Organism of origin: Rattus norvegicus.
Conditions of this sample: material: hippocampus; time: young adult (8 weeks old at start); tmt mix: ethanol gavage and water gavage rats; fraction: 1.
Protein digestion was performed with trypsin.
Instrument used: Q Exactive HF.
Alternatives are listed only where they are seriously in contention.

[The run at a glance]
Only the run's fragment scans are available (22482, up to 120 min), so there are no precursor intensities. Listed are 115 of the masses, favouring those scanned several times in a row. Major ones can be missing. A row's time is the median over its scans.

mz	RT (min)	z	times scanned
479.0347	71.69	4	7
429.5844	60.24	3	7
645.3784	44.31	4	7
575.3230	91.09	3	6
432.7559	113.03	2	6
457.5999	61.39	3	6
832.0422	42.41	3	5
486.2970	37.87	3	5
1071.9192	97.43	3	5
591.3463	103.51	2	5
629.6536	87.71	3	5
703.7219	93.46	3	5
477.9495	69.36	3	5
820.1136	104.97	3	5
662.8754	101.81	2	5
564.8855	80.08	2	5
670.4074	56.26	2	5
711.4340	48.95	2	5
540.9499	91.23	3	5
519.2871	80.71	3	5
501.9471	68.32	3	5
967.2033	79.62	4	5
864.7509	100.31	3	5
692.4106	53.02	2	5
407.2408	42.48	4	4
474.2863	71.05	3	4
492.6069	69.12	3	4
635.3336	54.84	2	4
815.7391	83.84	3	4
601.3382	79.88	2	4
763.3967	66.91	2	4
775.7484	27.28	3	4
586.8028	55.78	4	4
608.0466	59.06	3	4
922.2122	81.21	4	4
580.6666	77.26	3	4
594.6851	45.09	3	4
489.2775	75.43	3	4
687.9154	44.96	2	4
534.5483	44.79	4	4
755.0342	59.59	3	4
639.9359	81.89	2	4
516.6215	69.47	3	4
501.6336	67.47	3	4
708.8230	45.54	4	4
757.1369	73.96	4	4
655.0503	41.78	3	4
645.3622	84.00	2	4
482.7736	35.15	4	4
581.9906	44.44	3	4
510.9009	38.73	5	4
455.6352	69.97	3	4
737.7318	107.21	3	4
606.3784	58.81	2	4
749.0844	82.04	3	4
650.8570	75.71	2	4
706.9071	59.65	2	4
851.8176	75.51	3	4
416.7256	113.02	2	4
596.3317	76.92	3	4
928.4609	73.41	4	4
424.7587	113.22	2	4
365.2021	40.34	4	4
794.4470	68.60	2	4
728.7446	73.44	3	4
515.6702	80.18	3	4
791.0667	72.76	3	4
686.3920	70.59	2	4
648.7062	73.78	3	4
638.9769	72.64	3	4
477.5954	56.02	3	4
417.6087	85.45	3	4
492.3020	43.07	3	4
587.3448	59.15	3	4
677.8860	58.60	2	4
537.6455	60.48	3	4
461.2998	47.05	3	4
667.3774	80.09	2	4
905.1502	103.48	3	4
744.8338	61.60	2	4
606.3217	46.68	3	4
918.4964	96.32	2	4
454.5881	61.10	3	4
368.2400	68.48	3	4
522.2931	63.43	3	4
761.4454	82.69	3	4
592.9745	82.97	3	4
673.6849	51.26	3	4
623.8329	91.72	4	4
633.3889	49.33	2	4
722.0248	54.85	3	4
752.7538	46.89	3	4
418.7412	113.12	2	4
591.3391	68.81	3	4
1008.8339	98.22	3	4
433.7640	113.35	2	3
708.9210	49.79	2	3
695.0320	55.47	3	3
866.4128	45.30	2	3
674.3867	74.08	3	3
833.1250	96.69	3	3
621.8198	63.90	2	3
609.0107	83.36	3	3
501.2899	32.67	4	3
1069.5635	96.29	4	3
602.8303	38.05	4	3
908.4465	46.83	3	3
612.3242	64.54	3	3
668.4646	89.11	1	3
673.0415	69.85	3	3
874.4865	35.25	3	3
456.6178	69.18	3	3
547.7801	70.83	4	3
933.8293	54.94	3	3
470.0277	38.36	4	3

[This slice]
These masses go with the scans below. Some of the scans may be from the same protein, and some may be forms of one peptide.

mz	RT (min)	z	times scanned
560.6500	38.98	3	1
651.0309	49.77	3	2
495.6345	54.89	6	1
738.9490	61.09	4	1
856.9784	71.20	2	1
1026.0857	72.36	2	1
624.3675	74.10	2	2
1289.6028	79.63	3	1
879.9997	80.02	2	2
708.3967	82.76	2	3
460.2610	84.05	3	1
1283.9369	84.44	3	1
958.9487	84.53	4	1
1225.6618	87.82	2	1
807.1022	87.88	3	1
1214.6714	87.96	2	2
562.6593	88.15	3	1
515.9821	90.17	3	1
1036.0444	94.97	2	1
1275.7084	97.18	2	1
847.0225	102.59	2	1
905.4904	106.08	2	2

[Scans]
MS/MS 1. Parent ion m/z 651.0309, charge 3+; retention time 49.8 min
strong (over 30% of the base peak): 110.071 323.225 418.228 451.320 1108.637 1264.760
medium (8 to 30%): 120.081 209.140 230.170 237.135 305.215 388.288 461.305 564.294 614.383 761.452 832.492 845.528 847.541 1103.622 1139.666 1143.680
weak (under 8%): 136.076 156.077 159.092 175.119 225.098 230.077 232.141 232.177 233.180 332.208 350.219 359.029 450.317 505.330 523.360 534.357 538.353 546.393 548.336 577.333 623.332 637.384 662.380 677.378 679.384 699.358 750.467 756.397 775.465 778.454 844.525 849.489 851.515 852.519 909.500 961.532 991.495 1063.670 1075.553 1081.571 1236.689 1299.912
Interpretation: LK[TMTpro]NDNTEAFYK[TMTpro]
Probability correct: 99%
Protein: DnaJ homolog subfamily C member 3 (Dnajc3, Q9R0T3)
Ions assigned:
120.081: immonium F
136.076: immonium Y
305.215: cleaved tag
451.320: y1
546.393: b2
614.383: y2
761.452: y3
775.465: b4
832.492: y4
961.532: y5

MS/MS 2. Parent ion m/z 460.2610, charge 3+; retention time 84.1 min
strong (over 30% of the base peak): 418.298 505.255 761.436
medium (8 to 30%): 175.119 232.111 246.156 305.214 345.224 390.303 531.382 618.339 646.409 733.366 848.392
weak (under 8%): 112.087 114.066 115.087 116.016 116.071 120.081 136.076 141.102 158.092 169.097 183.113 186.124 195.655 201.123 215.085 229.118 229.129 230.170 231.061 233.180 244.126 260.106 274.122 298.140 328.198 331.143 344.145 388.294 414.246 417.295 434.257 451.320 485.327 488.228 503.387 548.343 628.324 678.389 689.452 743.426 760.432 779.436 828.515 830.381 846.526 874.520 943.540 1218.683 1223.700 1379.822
Interpretation: [TMTpro]-ILDDIC[Carbamidomethyl]VAR
Probability correct: 99%
Protein: Lysine--tRNA ligase (Kars1, Q5XIM7)
Ions assigned:
112.087: immonium R-NH3
158.092: y1-NH3
175.119: y1
201.123: int(LD-CO)
229.118: int(LD)
229.129: y2-NH3
231.061: int(DD)
232.111: int(C[Carbamidomethyl]V-CO)
246.156: y2
260.106: int(C[Carbamidomethyl]V)
274.122: int(IC[Carbamidomethyl])
305.214: cleaved tag
328.198: y3-NH3
331.143: int(C[Carbamidomethyl]VA)
344.145: int(LDD)
345.224: y3
390.303: a1
418.298: b1
488.228: y4-NH3
503.387: a2
505.255: y4
531.382: b2
618.339: y5
646.409: b3
733.366: y6
743.426: b4-H2O
761.436: b4
830.381: y7-H2O
846.526: a5
848.392: y7
874.520: b5

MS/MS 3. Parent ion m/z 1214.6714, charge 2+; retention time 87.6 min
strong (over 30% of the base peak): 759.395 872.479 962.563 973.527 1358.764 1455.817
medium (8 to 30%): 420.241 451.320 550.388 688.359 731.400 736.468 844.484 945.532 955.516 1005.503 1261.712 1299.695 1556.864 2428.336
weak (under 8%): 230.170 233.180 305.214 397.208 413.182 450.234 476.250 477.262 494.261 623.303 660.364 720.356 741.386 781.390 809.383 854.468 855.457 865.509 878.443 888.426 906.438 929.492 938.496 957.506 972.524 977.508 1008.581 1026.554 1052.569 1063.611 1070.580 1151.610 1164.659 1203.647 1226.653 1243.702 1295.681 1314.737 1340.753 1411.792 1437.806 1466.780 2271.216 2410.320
Interpretation: [TMTpro]-DGPNALTPPPTTPEWVK[TMTpro]
Probability correct: 99%
Protein: Sodium/potassium-transporting ATPase subunit alpha-3 (Atp1a3, P06687) (or a close relative)
Ions assigned:
305.214: cleaved tag
397.208: int(PPTT)
413.182: int(PEW)
420.241: b1
451.320: y1
477.262: b2
494.261: int(PPPTT)
550.388: y2
623.303: int(PPTTPE)
660.364: a4
688.359: b4
731.400: a5
736.468: y3
741.386: b5-H2O
759.395: b5
844.484: a6
854.468: b6-H2O
855.457: b6-NH3
865.509: y4
872.479: b6
945.532: y5-NH3
955.516: b7-H2O
962.563: y5
973.527: b7
1052.569: b8-H2O
1063.611: y6
1070.580: b8
1164.659: y7
1243.702: y8-H2O
1261.712: y8
1340.753: y9-H2O
1358.764: y9
1437.806: y10-H2O
1455.817: y10
1466.780: b12
1556.864: y11
2428.336: precursor

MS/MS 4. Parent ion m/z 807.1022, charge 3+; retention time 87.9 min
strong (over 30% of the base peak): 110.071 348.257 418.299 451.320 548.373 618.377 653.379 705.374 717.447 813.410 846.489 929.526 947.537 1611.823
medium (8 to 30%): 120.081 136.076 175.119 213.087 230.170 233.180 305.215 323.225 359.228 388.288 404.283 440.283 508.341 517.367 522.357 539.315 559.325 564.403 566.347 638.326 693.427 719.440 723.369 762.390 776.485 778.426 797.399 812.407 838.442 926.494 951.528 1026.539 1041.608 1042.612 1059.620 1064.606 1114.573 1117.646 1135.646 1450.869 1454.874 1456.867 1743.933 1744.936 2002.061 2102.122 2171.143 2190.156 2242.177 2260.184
Interpretation: [TMTpro]-LEAVETLGSTSTIC[Carbamidomethyl]SDK[TMTpro]
Probability correct: 99%
Protein: Sodium/potassium-transporting ATPase subunit alpha-3 (Atp1a3, P06687) (or a close relative)
Ions assigned:
305.215: cleaved tag
418.299: b1
451.320: y1
566.347: y2
618.377: b3
653.379: y3
717.447: b4
813.410: y4
846.489: b5
926.494: y5
929.526: b6-H2O
947.537: b6
1042.612: b7-H2O
1114.573: y7
1117.646: b8

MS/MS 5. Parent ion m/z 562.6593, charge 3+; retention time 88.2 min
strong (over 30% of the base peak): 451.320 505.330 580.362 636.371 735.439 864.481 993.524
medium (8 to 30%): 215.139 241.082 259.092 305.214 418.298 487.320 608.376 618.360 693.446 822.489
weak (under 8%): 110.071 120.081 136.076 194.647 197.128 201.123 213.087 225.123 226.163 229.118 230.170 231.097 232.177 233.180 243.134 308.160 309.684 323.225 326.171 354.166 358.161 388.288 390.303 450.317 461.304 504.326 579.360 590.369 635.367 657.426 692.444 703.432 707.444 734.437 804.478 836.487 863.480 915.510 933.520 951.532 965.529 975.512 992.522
Interpretation: [TMTpro]-ISMVEELEK[TMTpro]
Probability correct: 99%
Protein: Lysine--tRNA ligase (Kars1, Q5XIM7)
Ions assigned:
201.123: int(VE-CO)
215.139: int(EL-CO)
225.123: int(EL-H2O)
226.163: y1++
229.118: int(VE)
231.097: int(EE-CO)
241.082: int(EE-H2O)
243.134: int(EL)
259.092: int(EE)
305.214: cleaved tag
358.161: int(VEE)
390.303: a1
418.298: b1
451.320: y1
487.320: b2-H2O
505.330: b2
580.362: y2
608.376: a3
618.360: b3-H2O
636.371: b3
693.446: y3
707.444: a4
735.439: b4
804.478: y4-H2O
822.489: y4
836.487: a5
864.481: b5
933.520: y5-H2O
951.532: y5
965.529: a6
975.512: b6-H2O
993.524: b6

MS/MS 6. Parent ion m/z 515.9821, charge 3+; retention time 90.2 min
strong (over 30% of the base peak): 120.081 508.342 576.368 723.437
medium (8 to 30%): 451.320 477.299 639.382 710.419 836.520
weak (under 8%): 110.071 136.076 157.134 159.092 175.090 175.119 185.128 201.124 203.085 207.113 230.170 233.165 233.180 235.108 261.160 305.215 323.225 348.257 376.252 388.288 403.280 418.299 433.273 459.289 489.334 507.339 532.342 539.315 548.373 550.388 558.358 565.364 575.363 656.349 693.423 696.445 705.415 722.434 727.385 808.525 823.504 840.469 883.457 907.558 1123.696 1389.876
Interpretation: [TMTpro]-ATVFLAMGK[TMTpro]
Probability correct: 99%
Protein: DnaJ homolog subfamily C member 3 (Dnajc3, Q9R0T3)
Ions assigned:
120.081: immonium F
157.134: int(LA-CO)
175.090: int(AM-CO)
185.128: int(LA)
201.124: int(TV)
203.085: int(AM)
233.165: int(FL-CO)
261.160: int(FL)
305.215: cleaved tag
348.257: a1
376.252: b1
451.320: y1
459.289: b2-H2O
477.299: b2
508.342: y2
548.373: a3
558.358: b3-H2O
576.368: b3
639.382: y3
710.419: y4
723.437: b4
808.525: a5
823.504: y5
836.520: b5
907.558: b6

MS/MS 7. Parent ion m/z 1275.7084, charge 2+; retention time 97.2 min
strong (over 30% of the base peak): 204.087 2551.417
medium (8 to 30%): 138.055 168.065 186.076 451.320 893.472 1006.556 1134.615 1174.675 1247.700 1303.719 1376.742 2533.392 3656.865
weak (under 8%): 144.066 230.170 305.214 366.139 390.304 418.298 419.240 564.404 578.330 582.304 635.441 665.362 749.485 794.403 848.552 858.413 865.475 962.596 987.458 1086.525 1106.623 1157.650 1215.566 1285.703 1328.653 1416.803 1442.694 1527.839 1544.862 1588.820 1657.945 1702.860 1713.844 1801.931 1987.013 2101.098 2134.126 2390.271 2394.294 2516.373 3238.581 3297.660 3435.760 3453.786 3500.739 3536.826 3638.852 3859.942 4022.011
Interpretation: [TMTpro]-IC[Carbamidomethyl]SEVLQLEPDNVNALK[TMTpro]
Probability correct: 99%
Protein: DnaJ homolog subfamily C member 3 (Dnajc3, Q9R0T3)
Ions assigned:
305.214: cleaved tag
390.304: a1
418.298: b1
451.320: y1
564.404: y2
578.330: b2
635.441: y3
665.362: b3
749.485: y4
794.403: b4
848.552: y5
865.475: a5
893.472: b5
962.596: y6
1006.556: b6
1106.623: a7
1134.615: b7
1157.650: y8-NH3
1174.675: y8
1247.700: b8
1285.703: y9-H2O
1303.719: y9
1376.742: b9
1416.803: y10
1527.839: y11-NH3
1544.862: y11
1588.820: b11
1657.945: y12
1702.860: b12
1801.931: b13
1987.013: b15

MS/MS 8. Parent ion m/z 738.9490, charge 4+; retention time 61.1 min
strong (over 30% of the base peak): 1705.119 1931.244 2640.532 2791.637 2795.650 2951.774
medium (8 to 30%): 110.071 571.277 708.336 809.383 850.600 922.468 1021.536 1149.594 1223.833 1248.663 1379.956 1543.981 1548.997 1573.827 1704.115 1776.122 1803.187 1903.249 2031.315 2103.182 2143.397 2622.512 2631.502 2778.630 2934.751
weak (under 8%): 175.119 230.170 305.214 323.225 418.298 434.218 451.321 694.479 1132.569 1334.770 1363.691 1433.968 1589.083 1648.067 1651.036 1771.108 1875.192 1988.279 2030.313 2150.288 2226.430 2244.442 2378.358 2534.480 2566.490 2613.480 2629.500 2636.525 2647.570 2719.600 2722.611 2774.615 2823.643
Interpretation: [TMTpro]-LK[TMTpro]PK[TMTpro]PIDVQVITHHMQR
Probability correct: 95%
Protein: Actin-related protein 3 (Actr3, Q4V7C7)
Ions assigned:
110.071: immonium H
175.119: y1
305.214: cleaved tag
418.298: b1
434.218: y3
571.277: y4
708.336: y5
809.383: y6
850.600: b2
922.468: y7
1021.536: y8
1132.569: y9-NH3
1149.594: y9
1248.663: y10
1363.691: y11
1379.956: b4
1573.827: y13
1705.119: b7
2031.315: b10
2103.182: y15

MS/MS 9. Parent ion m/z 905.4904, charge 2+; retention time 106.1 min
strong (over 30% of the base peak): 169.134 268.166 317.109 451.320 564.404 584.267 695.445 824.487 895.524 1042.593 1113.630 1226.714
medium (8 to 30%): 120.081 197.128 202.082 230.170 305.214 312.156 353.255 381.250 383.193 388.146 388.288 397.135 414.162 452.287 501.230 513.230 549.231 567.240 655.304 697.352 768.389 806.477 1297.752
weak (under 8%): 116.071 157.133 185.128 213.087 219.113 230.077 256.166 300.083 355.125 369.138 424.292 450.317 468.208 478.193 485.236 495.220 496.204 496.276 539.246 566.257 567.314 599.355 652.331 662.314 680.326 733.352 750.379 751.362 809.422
Interpretation: SNDPVALAFAEMLK[TMTpro]
Probability correct: 99%
Protein: Tropomodulin-2 (Tmod2, P70566)
Ions assigned:
120.081: immonium F
157.133: int(AL-CO)
169.134: int(PV-CO)
185.128: int(AL)
197.128: int(PV)
202.082: b2
213.087: int(DP)
219.113: int(AF)
230.077: int(ND)
256.166: int(ALA)
268.166: int(PVA)
300.083: b3-NH3
305.214: cleaved tag
312.156: int(DPV)
317.109: b3
381.250: int(PVAL)
383.193: int(DPVA)
397.135: b4-NH3
414.162: b4
451.320: y1
452.287: int(PVALA)
485.236: a5
495.220: b5-H2O
496.204: b5-NH3
513.230: b5
564.404: y2
566.257: b6-H2O
567.240: b6-NH3
584.267: b6
599.355: int(PVALAF)
680.326: b7-NH3
695.445: y3
697.352: b7
750.379: b8-H2O
751.362: b8-NH3
768.389: b8
806.477: y4-H2O
824.487: y4
895.524: y5
1042.593: y6
1113.630: y7
1226.714: y8
1297.752: y9

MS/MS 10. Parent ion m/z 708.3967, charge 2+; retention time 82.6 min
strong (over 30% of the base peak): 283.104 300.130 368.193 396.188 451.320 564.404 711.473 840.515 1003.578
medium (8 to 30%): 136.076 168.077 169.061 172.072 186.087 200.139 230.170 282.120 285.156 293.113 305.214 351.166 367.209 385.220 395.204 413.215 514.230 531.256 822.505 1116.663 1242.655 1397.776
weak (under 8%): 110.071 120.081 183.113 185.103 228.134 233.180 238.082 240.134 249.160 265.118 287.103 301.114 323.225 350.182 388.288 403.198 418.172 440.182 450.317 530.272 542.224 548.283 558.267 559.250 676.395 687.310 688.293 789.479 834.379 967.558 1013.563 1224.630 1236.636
Interpretation: QGNLYEFLK[TMTpro]
Probability correct: 99%
Protein: 5'-nucleotidase domain containing 3 (Nt5dc3, D3ZAI6)
Ions assigned:
120.081: immonium F
136.076: immonium Y
168.077: b2-H2O
169.061: b2-NH3
172.072: int(GN)
186.087: b2
200.139: int(NL-CO)
228.134: int(NL)
265.118: int(YE-CO)
282.120: b3-H2O
283.104: b3-NH3
285.156: int(GNL)
293.113: int(YE)
300.130: b3
305.214: cleaved tag
385.220: a4
395.204: b4-H2O
396.188: b4-NH3
413.215: b4
440.182: int(YEF)
451.320: y1
558.267: b5-H2O
559.250: b5-NH3
564.404: y2
687.310: b6-H2O
688.293: b6-NH3
711.473: y3
822.505: y4-H2O
834.379: b7-H2O
840.515: y4
1003.578: y5
1116.663: y6

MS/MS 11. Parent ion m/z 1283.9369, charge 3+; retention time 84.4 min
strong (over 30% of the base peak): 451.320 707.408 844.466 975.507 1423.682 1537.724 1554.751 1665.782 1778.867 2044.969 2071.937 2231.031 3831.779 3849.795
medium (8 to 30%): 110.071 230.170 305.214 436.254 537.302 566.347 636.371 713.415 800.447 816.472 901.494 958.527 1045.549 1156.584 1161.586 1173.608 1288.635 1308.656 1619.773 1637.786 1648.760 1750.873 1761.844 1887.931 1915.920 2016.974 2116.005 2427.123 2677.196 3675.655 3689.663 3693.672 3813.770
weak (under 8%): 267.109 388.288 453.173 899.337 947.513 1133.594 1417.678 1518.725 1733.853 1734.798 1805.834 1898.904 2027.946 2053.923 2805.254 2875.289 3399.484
Interpretation: [TMTpro]-MTVAHMWFDNQIHEADTTEDQSGTSFDK[TMTpro]
Probability correct: 99%
Protein: Sodium/potassium-transporting ATPase subunit alpha-3 (Atp1a3, P06687)
Ions assigned:
110.071: immonium H
267.109: int(HE)
305.214: cleaved tag
436.254: b1
451.320: y1
453.173: int(HEAD)
537.302: b2
566.347: y2
636.371: b3
707.408: b4
713.415: y3
800.447: y4
816.472: a5
844.466: b5
901.494: y5
947.513: a6
975.507: b6
1045.549: y7
1133.594: a7
1156.584: y8-NH3
1161.586: b7
1173.608: y8
1288.635: y9
1308.656: b8
1417.678: y10
1423.682: b9
1518.725: y11
1537.724: b10
1619.773: y12
1637.786: a11
1648.760: b11-NH3
1665.782: b11
1734.798: y13
1750.873: a12
1761.844: b12-NH3
1778.867: b12
1805.834: y14
1887.931: a13
1898.904: b13-NH3
1915.920: b13
2016.974: a14
2027.946: b14-NH3
2044.969: b14
2053.923: y16-H2O
2071.937: y16
2116.005: b15
2231.031: b16
2427.123: y19
2677.196: b20
2805.254: b21
2875.289: y22
3399.484: b27
3849.795: precursor

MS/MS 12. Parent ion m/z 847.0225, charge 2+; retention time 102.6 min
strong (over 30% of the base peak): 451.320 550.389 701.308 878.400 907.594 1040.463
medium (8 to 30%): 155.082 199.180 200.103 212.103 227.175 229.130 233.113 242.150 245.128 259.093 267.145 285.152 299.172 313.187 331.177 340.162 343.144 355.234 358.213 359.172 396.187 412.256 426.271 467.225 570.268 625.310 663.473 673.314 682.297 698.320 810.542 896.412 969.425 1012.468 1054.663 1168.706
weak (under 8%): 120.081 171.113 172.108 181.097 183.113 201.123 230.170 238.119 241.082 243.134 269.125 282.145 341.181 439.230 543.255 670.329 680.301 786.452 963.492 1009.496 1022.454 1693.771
Interpretation: ILQAVNFPFLVK[TMTpro]
Probability correct: 99%
Protein: cAMP-dependent protein kinase catalytic subunit alpha (Prkaca, P27791)
Ions assigned:
120.081: immonium F
199.180: a2
227.175: b2
299.172: int(QAV)
313.187: int(LQA)
355.234: b3
358.213: int(PFL)
359.172: int(NFP)
412.256: int(LQAV)
426.271: b4
451.320: y1
550.389: y2
663.473: y3
786.452: b7
810.542: y4
907.594: y5
1054.663: y6
1168.706: y7

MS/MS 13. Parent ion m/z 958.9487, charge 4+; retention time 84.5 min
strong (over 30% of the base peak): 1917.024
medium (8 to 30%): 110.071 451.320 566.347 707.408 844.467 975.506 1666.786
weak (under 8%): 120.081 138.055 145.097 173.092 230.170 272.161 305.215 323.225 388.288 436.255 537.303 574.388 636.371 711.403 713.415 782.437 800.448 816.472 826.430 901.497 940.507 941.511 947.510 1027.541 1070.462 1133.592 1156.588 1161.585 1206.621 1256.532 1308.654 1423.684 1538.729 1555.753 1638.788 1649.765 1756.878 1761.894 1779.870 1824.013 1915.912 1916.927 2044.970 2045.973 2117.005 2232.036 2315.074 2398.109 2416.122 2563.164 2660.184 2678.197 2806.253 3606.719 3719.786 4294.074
Interpretation: no confident match

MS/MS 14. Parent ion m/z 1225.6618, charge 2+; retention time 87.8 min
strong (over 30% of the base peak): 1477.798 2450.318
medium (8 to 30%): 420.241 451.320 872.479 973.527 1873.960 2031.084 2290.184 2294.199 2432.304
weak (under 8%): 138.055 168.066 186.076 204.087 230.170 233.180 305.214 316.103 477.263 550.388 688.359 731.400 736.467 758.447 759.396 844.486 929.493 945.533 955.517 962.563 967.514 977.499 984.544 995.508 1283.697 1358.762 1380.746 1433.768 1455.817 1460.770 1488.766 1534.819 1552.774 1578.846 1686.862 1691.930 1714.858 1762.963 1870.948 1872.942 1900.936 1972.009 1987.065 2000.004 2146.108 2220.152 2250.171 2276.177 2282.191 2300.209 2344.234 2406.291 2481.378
Against scan 3, the neutral mass is about 21.98 Da heavier. The peaks in common include that scan's b2, b4, b5, b6, b7, y1, y2 and y3. Shifted by that mass: that scan's y5 to 984.544, y8 to 1283.697, y9 to 1380.746, y10 to 1477.798, y11 to 1578.846.
Interpretation: [TMTpro]-DGPNALTPPPTTPEWVK[TMTpro] and a sodium ion in place of a proton (+21.982 Da), position not fixed by the fragments
Probability correct: 90%
Protein: Sodium/potassium-transporting ATPase subunit alpha-3 (Atp1a3, P06687) (or a close relative)
Ions assigned:
305.214: cleaved tag
420.241: b1
451.320: y1
477.263: b2
550.388: y2
688.359: b4
731.400: a5
736.467: y3
759.396: b5
844.486: a6
872.479: b6
945.533: a7
955.517: b7-H2O
967.514: y5-NH3
973.527: b7
984.544: y5
1283.697: y8
1380.746: y9
1460.770: y10-NH3
1477.798: y10
1578.846: y11
1686.862: a14
1691.930: y12
1714.858: b14
1762.963: y13
1872.942: a15
1900.936: b15
1972.009: a16
2000.004: b16
2031.084: y16
2450.318: precursor

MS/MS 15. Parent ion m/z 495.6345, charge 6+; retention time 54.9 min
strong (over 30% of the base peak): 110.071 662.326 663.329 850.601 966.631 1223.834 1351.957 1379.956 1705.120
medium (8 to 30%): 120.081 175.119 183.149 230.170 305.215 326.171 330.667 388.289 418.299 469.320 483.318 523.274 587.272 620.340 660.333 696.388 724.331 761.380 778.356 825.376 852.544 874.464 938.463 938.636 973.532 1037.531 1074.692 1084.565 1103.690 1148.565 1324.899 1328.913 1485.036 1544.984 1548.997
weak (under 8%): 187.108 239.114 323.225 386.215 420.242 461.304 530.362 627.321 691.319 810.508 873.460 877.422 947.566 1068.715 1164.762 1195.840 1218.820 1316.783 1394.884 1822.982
Relative to scan 8, the neutral mass is about 16.00 Da heavier. Shared peaks include that scan's b1, b2, b4, b7 and y1. Moved by the same mass: that scan's y4 to 587.272, y5 to 724.331, y6 to 825.376, y7 to 938.463, y8 to 1037.531.
Interpretation: [TMTpro]-LK[TMTpro]PK[TMTpro]PIDVQVITHHM[Oxidation]QR
Probability correct: 80%
Lower-ranked matches: [TMTpro]-IK[TMTpro]PK[TMTpro]PVEVQVITHHM[Oxidation]QR - 15%
Different peptides fit this precursor.
Protein: Actin-related protein 3 (Actr3, Q4V7C7), if the peptide is right
Ions assigned for the leading candidate:
110.071: immonium H
175.119: y1
305.215: cleaved tag
326.171: int(PID)
386.215: y3-CH4SO
418.299: b1
523.274: y4-CH4SO
587.272: y4
660.333: y5-CH4SO
724.331: y5
761.380: y6-CH4SO
825.376: y6
850.601: b2
874.464: y7-CH4SO
938.463: y7
966.631: b9++
973.532: y8-CH4SO
1037.531: y8
1148.565: y9-NH3
1351.957: a4
1379.956: b4
1705.120: b7

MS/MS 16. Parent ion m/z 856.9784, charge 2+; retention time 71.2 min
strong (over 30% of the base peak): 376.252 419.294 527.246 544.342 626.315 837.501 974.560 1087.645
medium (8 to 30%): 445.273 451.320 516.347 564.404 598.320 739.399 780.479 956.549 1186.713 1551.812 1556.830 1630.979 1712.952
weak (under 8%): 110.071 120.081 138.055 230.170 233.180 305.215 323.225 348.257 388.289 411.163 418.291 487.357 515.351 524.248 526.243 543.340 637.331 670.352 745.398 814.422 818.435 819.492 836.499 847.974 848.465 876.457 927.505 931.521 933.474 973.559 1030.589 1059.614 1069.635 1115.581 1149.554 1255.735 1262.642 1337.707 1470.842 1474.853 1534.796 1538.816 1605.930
Interpretation: [TMTpro]-AC[Trioxidation]VIHGTDLK[TMTpro]
Probability correct: 90%
Protein: Sodium/potassium-transporting ATPase subunit alpha-3 (Atp1a3, P06687)
Ions assigned:
110.071: immonium H
305.215: cleaved tag
348.257: a1
376.252: b1
411.163: int(HGTD)
451.320: y1
527.246: b2
564.404: y2
598.320: a3
626.315: b3
739.399: b4
780.479: y4
819.492: y5-H2O
837.501: y5
847.974: precursor-H2O++
848.465: precursor-NH3++
876.457: b5
933.474: b6
956.549: y6-H2O
974.560: y6
1069.635: y7-H2O
1087.645: y7
1149.554: b8
1186.713: y8
1262.642: b9
1337.707: y9
1712.952: precursor

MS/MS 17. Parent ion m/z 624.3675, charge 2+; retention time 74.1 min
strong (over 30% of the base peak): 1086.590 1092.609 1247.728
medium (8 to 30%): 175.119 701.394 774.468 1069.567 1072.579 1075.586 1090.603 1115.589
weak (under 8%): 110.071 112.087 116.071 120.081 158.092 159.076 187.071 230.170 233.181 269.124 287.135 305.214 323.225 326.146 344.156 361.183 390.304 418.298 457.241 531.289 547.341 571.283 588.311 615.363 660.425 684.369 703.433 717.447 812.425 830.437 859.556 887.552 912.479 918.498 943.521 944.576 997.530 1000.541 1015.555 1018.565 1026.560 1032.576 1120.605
Interpretation: [TMTpro]-LELGGLGER
Probability correct: 65%
Lower-ranked matches: [TMTpro]-IELGGLGER - 30%
Leucine and isoleucine cannot be told apart here.
Protein: Sodium/potassium-transporting ATPase subunit alpha-3 (Atp1a3, P06687) (or a close relative)
Ions assigned for the leading candidate:
112.087: immonium R-NH3
158.092: y1-NH3
175.119: y1
287.135: y2-NH3
305.214: cleaved tag
344.156: y3-NH3
361.183: y3
390.304: a1
418.298: b1
457.241: y4-NH3
531.289: y5
547.341: b2
571.283: y6-NH3
588.311: y6
615.363: precursor-H2O++
660.425: b3
684.369: y7-NH3
701.394: y7
717.447: b4
774.468: b5
812.425: y8-H2O
830.437: y8
859.556: a6
887.552: b6
944.576: b7
1247.728: precursor

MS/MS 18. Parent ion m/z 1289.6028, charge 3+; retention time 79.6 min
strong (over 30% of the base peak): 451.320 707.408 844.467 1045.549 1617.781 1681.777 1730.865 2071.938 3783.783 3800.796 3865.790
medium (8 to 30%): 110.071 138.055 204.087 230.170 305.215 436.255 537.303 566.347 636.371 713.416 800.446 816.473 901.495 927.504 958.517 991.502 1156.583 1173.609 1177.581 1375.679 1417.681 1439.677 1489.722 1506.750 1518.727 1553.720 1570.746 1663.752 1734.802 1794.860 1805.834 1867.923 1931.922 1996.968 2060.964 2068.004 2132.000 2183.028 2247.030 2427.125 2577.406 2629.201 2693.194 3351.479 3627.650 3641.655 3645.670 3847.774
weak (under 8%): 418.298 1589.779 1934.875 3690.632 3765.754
Interpretation: [TMTpro]-MTVAHM[Oxidation]WFDNQIHEADTTEDQSGTSFDK[TMTpro] selected as M+1
Probability correct: 99%
Protein: Sodium/potassium-transporting ATPase subunit alpha-3 (Atp1a3, P06687)
Ions assigned:
110.071: immonium H
305.215: cleaved tag
436.255: b1
451.320: y1
537.303: b2
566.347: y2
636.371: b3
707.408: b4
713.416: y3
800.446: y4
816.473: a5
844.467: b5
901.495: y5
927.504: b6-CH4SO
958.517: y6
991.502: b6
1045.549: y7
1156.583: y8-NH3
1173.609: y8
1177.581: b7
1375.679: b9-CH4SO
1417.681: y10
1439.677: b9
1489.722: b10-CH4SO
1518.727: y11
1553.720: b10
1617.781: b11-CH4SO
1681.777: b11
1730.865: b12-CH4SO
1734.802: y13
1794.860: b12
1805.834: y14
1867.923: b13-CH4SO
1931.922: b13
1934.875: y15
1996.968: b14-CH4SO
2060.964: b14
2068.004: b15-CH4SO
2071.938: y16
2132.000: b15
2183.028: b16-CH4SO
2247.030: b16
2427.125: y19
2629.201: b20-CH4SO
2693.194: b20
3351.479: b27-CH4SO
3865.790: precursor

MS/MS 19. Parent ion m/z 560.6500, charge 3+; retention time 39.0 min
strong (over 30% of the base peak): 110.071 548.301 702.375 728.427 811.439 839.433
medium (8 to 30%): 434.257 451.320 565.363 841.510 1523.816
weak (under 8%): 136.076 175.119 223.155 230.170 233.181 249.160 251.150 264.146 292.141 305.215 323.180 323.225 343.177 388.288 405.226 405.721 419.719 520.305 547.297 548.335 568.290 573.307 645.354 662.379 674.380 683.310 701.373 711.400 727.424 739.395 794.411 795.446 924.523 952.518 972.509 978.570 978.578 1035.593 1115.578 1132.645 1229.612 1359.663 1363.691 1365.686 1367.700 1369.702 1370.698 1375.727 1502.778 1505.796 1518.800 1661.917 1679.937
Interpretation: [TMTpro]-ENPGHIYNK[TMTpro]
Probability correct: 99%
Protein: TMEM9 domain family, member B (Tmem9b, D3ZW49)
Ions assigned:
110.071: immonium H
136.076: immonium Y
223.155: int(HI-CO)
251.150: int(HI)
292.141: int(PGH)
305.215: cleaved tag
405.226: int(PGHI)
434.257: b1
451.320: y1
520.305: a2
548.301: b2
548.335: y2-NH3
565.363: y2
568.290: int(PGHIY)
645.354: b3
674.380: a4
702.375: b4
711.400: y3-NH3
728.427: y3
811.439: a5
839.433: b5
841.510: y4
924.523: a6
952.518: b6
978.570: y5
1035.593: y6
1115.578: b7
1132.645: y7
1679.937: precursor

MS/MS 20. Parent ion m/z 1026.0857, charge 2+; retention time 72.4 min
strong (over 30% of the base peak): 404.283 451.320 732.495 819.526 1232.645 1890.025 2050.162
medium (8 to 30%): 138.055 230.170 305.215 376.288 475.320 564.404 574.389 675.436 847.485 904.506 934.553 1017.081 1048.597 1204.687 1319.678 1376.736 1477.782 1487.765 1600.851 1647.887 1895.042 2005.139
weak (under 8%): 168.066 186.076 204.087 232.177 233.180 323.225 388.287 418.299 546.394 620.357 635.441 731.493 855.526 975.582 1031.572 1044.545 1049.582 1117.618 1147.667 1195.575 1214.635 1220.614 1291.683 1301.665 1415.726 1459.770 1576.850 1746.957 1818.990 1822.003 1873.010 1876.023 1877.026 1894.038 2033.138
Interpretation: [TMTpro]-VAVTGDGVNDSPALK[TMTpro]
Probability correct: 99%
Protein: Sodium/potassium-transporting ATPase subunit alpha-3 (Atp1a3, P06687) (or a close relative)
Ions assigned:
305.215: cleaved tag
376.288: a1
404.283: b1
451.320: y1
475.320: b2
546.394: a3
564.404: y2
574.389: b3
635.441: y3
675.436: b4
732.495: y4
819.526: y5
847.485: b6
904.506: b7
934.553: y6
1017.081: precursor-H2O++
1031.572: y7-NH3
1048.597: y7
1117.618: b9
1147.667: y8
1204.687: y9
1214.635: b10-H2O
1232.645: b10
1291.683: a11
1301.665: b11-H2O
1319.678: b11
1376.736: y11
1459.770: y12-H2O
1477.782: y12
1487.765: b13
1576.850: y13
1600.851: b14
1647.887: y14

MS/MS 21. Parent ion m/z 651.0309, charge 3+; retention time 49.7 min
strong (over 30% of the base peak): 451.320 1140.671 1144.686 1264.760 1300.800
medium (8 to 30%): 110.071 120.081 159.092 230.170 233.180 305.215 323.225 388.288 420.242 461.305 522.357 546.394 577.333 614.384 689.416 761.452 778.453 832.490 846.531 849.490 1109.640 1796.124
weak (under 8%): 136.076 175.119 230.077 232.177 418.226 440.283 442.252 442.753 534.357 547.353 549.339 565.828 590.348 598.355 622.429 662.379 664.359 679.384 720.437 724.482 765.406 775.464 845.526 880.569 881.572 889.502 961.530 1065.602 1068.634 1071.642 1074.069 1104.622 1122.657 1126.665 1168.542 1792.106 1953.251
Same precursor as scan 1 and at about the same time. The peaks in common include scan 1's b2, b4, y1, y2, y3, y4 and y5.
Interpretation: LK[TMTpro]NDNTEAFYK[TMTpro]
Probability correct: 99%
Protein: DnaJ homolog subfamily C member 3 (Dnajc3, Q9R0T3)
Ions assigned:
120.081: immonium F
136.076: immonium Y
305.215: cleaved tag
451.320: y1
546.394: b2
614.384: y2
761.452: y3
775.464: b4
832.490: y4
889.502: b5
961.530: y5

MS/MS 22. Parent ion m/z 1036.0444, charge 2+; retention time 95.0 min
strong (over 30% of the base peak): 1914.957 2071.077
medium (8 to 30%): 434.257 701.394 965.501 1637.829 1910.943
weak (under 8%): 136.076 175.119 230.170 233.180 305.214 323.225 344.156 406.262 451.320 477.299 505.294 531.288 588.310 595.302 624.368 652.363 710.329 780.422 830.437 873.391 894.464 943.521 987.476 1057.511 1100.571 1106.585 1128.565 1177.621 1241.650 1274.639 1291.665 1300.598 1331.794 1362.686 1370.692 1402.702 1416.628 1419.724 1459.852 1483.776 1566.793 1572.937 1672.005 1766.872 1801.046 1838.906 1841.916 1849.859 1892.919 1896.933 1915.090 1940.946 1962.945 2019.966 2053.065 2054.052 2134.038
Interpretation: [TMTpro]-EAFQNAYLELGGLGER
Probability correct: 99%
Protein: Sodium/potassium-transporting ATPase subunit alpha-3 (Atp1a3, P06687)
Ions assigned:
136.076: immonium Y
175.119: y1
305.214: cleaved tag
344.156: y3-NH3
406.262: a1
434.257: b1
477.299: a2
505.294: b2
531.288: y5
588.310: y6
624.368: a3
652.363: b3
701.394: y7
780.422: b4
830.437: y8
894.464: b5
943.521: y9
965.501: b6
1100.571: a7
1106.585: y10
1128.565: b7
1177.621: y11
1241.650: b8
1274.639: y12-NH3
1291.665: y12
1370.692: b9
1402.702: y13-NH3
1419.724: y13
1483.776: b10
1566.793: y14
1637.829: y15
2071.077: precursor

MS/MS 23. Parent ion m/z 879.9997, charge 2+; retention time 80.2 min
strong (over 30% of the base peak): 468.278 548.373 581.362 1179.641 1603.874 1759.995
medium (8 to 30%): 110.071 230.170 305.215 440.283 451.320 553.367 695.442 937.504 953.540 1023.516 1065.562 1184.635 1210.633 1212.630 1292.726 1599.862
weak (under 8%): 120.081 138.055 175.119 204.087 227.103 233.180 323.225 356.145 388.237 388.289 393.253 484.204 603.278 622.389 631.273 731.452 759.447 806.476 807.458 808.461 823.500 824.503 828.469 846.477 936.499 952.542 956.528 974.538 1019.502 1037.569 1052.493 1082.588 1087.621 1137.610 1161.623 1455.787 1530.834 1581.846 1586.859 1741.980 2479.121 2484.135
Interpretation: [TMTpro]-YLPEEQFPK[TMTpro]
Probability correct: 99%
Protein: Sodium/potassium-transporting ATPase subunit alpha-3 (Atp1a3, P06687)
Ions assigned:
120.081: immonium F
227.103: int(PE)
305.215: cleaved tag
356.145: int(PEE)
440.283: a1
451.320: y1
468.278: b1
484.204: int(PEEQ)
548.373: y2
553.367: a2
581.362: b2
631.273: int(PEEQF)
695.442: y3
806.476: y4-NH3
807.458: b4
823.500: y4
936.499: b5
952.542: y5

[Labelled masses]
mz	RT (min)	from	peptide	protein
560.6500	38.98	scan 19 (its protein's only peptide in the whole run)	[TMTpro]-ENPGHIYNK[TMTpro]	Tmem9b (rests on one peptide)
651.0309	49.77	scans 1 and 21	LK[TMTpro]NDNTEAFYK[TMTpro]	Dnajc3
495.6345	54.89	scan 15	[TMTpro]-LK[TMTpro]PK[TMTpro]PIDVQVITHHM[Oxidation]QR (uncertain)	Actr3, if the peptide is right
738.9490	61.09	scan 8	[TMTpro]-LK[TMTpro]PK[TMTpro]PIDVQVITHHMQR	Actr3
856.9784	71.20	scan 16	[TMTpro]-AC[Trioxidation]VIHGTDLK[TMTpro]	Atp1a3
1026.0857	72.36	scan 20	[TMTpro]-VAVTGDGVNDSPALK[TMTpro]	Atp1a3 (or a close relative)
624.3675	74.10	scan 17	[TMTpro]-LELGGLGER (I or L uncertain)	Atp1a3 (or a close relative)
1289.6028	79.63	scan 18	[TMTpro]-MTVAHM[Oxidation]WFDNQIHEADTTEDQSGTSFDK[TMTpro] selected as M+1	Atp1a3
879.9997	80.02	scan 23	[TMTpro]-YLPEEQFPK[TMTpro]	Atp1a3
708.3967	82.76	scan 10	QGNLYEFLK[TMTpro]	Nt5dc3
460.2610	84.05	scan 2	[TMTpro]-ILDDIC[Carbamidomethyl]VAR	Kars1
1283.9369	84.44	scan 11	[TMTpro]-MTVAHMWFDNQIHEADTTEDQSGTSFDK[TMTpro]	Atp1a3
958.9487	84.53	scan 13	not assigned	-
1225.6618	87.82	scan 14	[TMTpro]-DGPNALTPPPTTPEWVK[TMTpro] plus a sodium ion in place of a proton (+21.982 Da), site not determined	Atp1a3 (or a close relative)
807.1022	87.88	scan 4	[TMTpro]-LEAVETLGSTSTIC[Carbamidomethyl]SDK[TMTpro]	Atp1a3 (or a close relative)
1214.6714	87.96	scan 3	[TMTpro]-DGPNALTPPPTTPEWVK[TMTpro]	Atp1a3 (or a close relative)
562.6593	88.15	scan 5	[TMTpro]-ISMVEELEK[TMTpro]	Kars1
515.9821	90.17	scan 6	[TMTpro]-ATVFLAMGK[TMTpro]	Dnajc3
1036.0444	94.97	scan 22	[TMTpro]-EAFQNAYLELGGLGER	Atp1a3
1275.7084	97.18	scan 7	[TMTpro]-IC[Carbamidomethyl]SEVLQLEPDNVNALK[TMTpro]	Dnajc3
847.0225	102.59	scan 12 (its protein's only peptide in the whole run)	ILQAVNFPFLVK[TMTpro]	Prkaca (rests on one peptide)
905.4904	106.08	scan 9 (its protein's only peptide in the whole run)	SNDPVALAFAEMLK[TMTpro]	Tmod2 (rests on one peptide)

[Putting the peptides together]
- Scans 1, 6, 7 and 21: 3 peptides of DnaJ homolog subfamily C member 3 (Dnajc3, Q9R0T3). These scans cover residues 78-86, 217-227 and 328-344 of its 504 residues.
- Scans 2 and 5: 2 peptides of Lysine--tRNA ligase (Kars1, Q5XIM7). These scans cover residues 423-431 and 451-459 of its 626 residues.
- Scans 3, 4, 11, 14, 16, 17, 18, 20, 22 and 23: 8 peptides of Sodium/potassium-transporting ATPase subunit alpha-3 (Atp1a3, P06687). These scans cover residues 65-81, 351-367, 376-403, 526-541, 549-557, 652-661 and 702-716 of its 1013 residues. 4 of the peptides could also come from a close relative.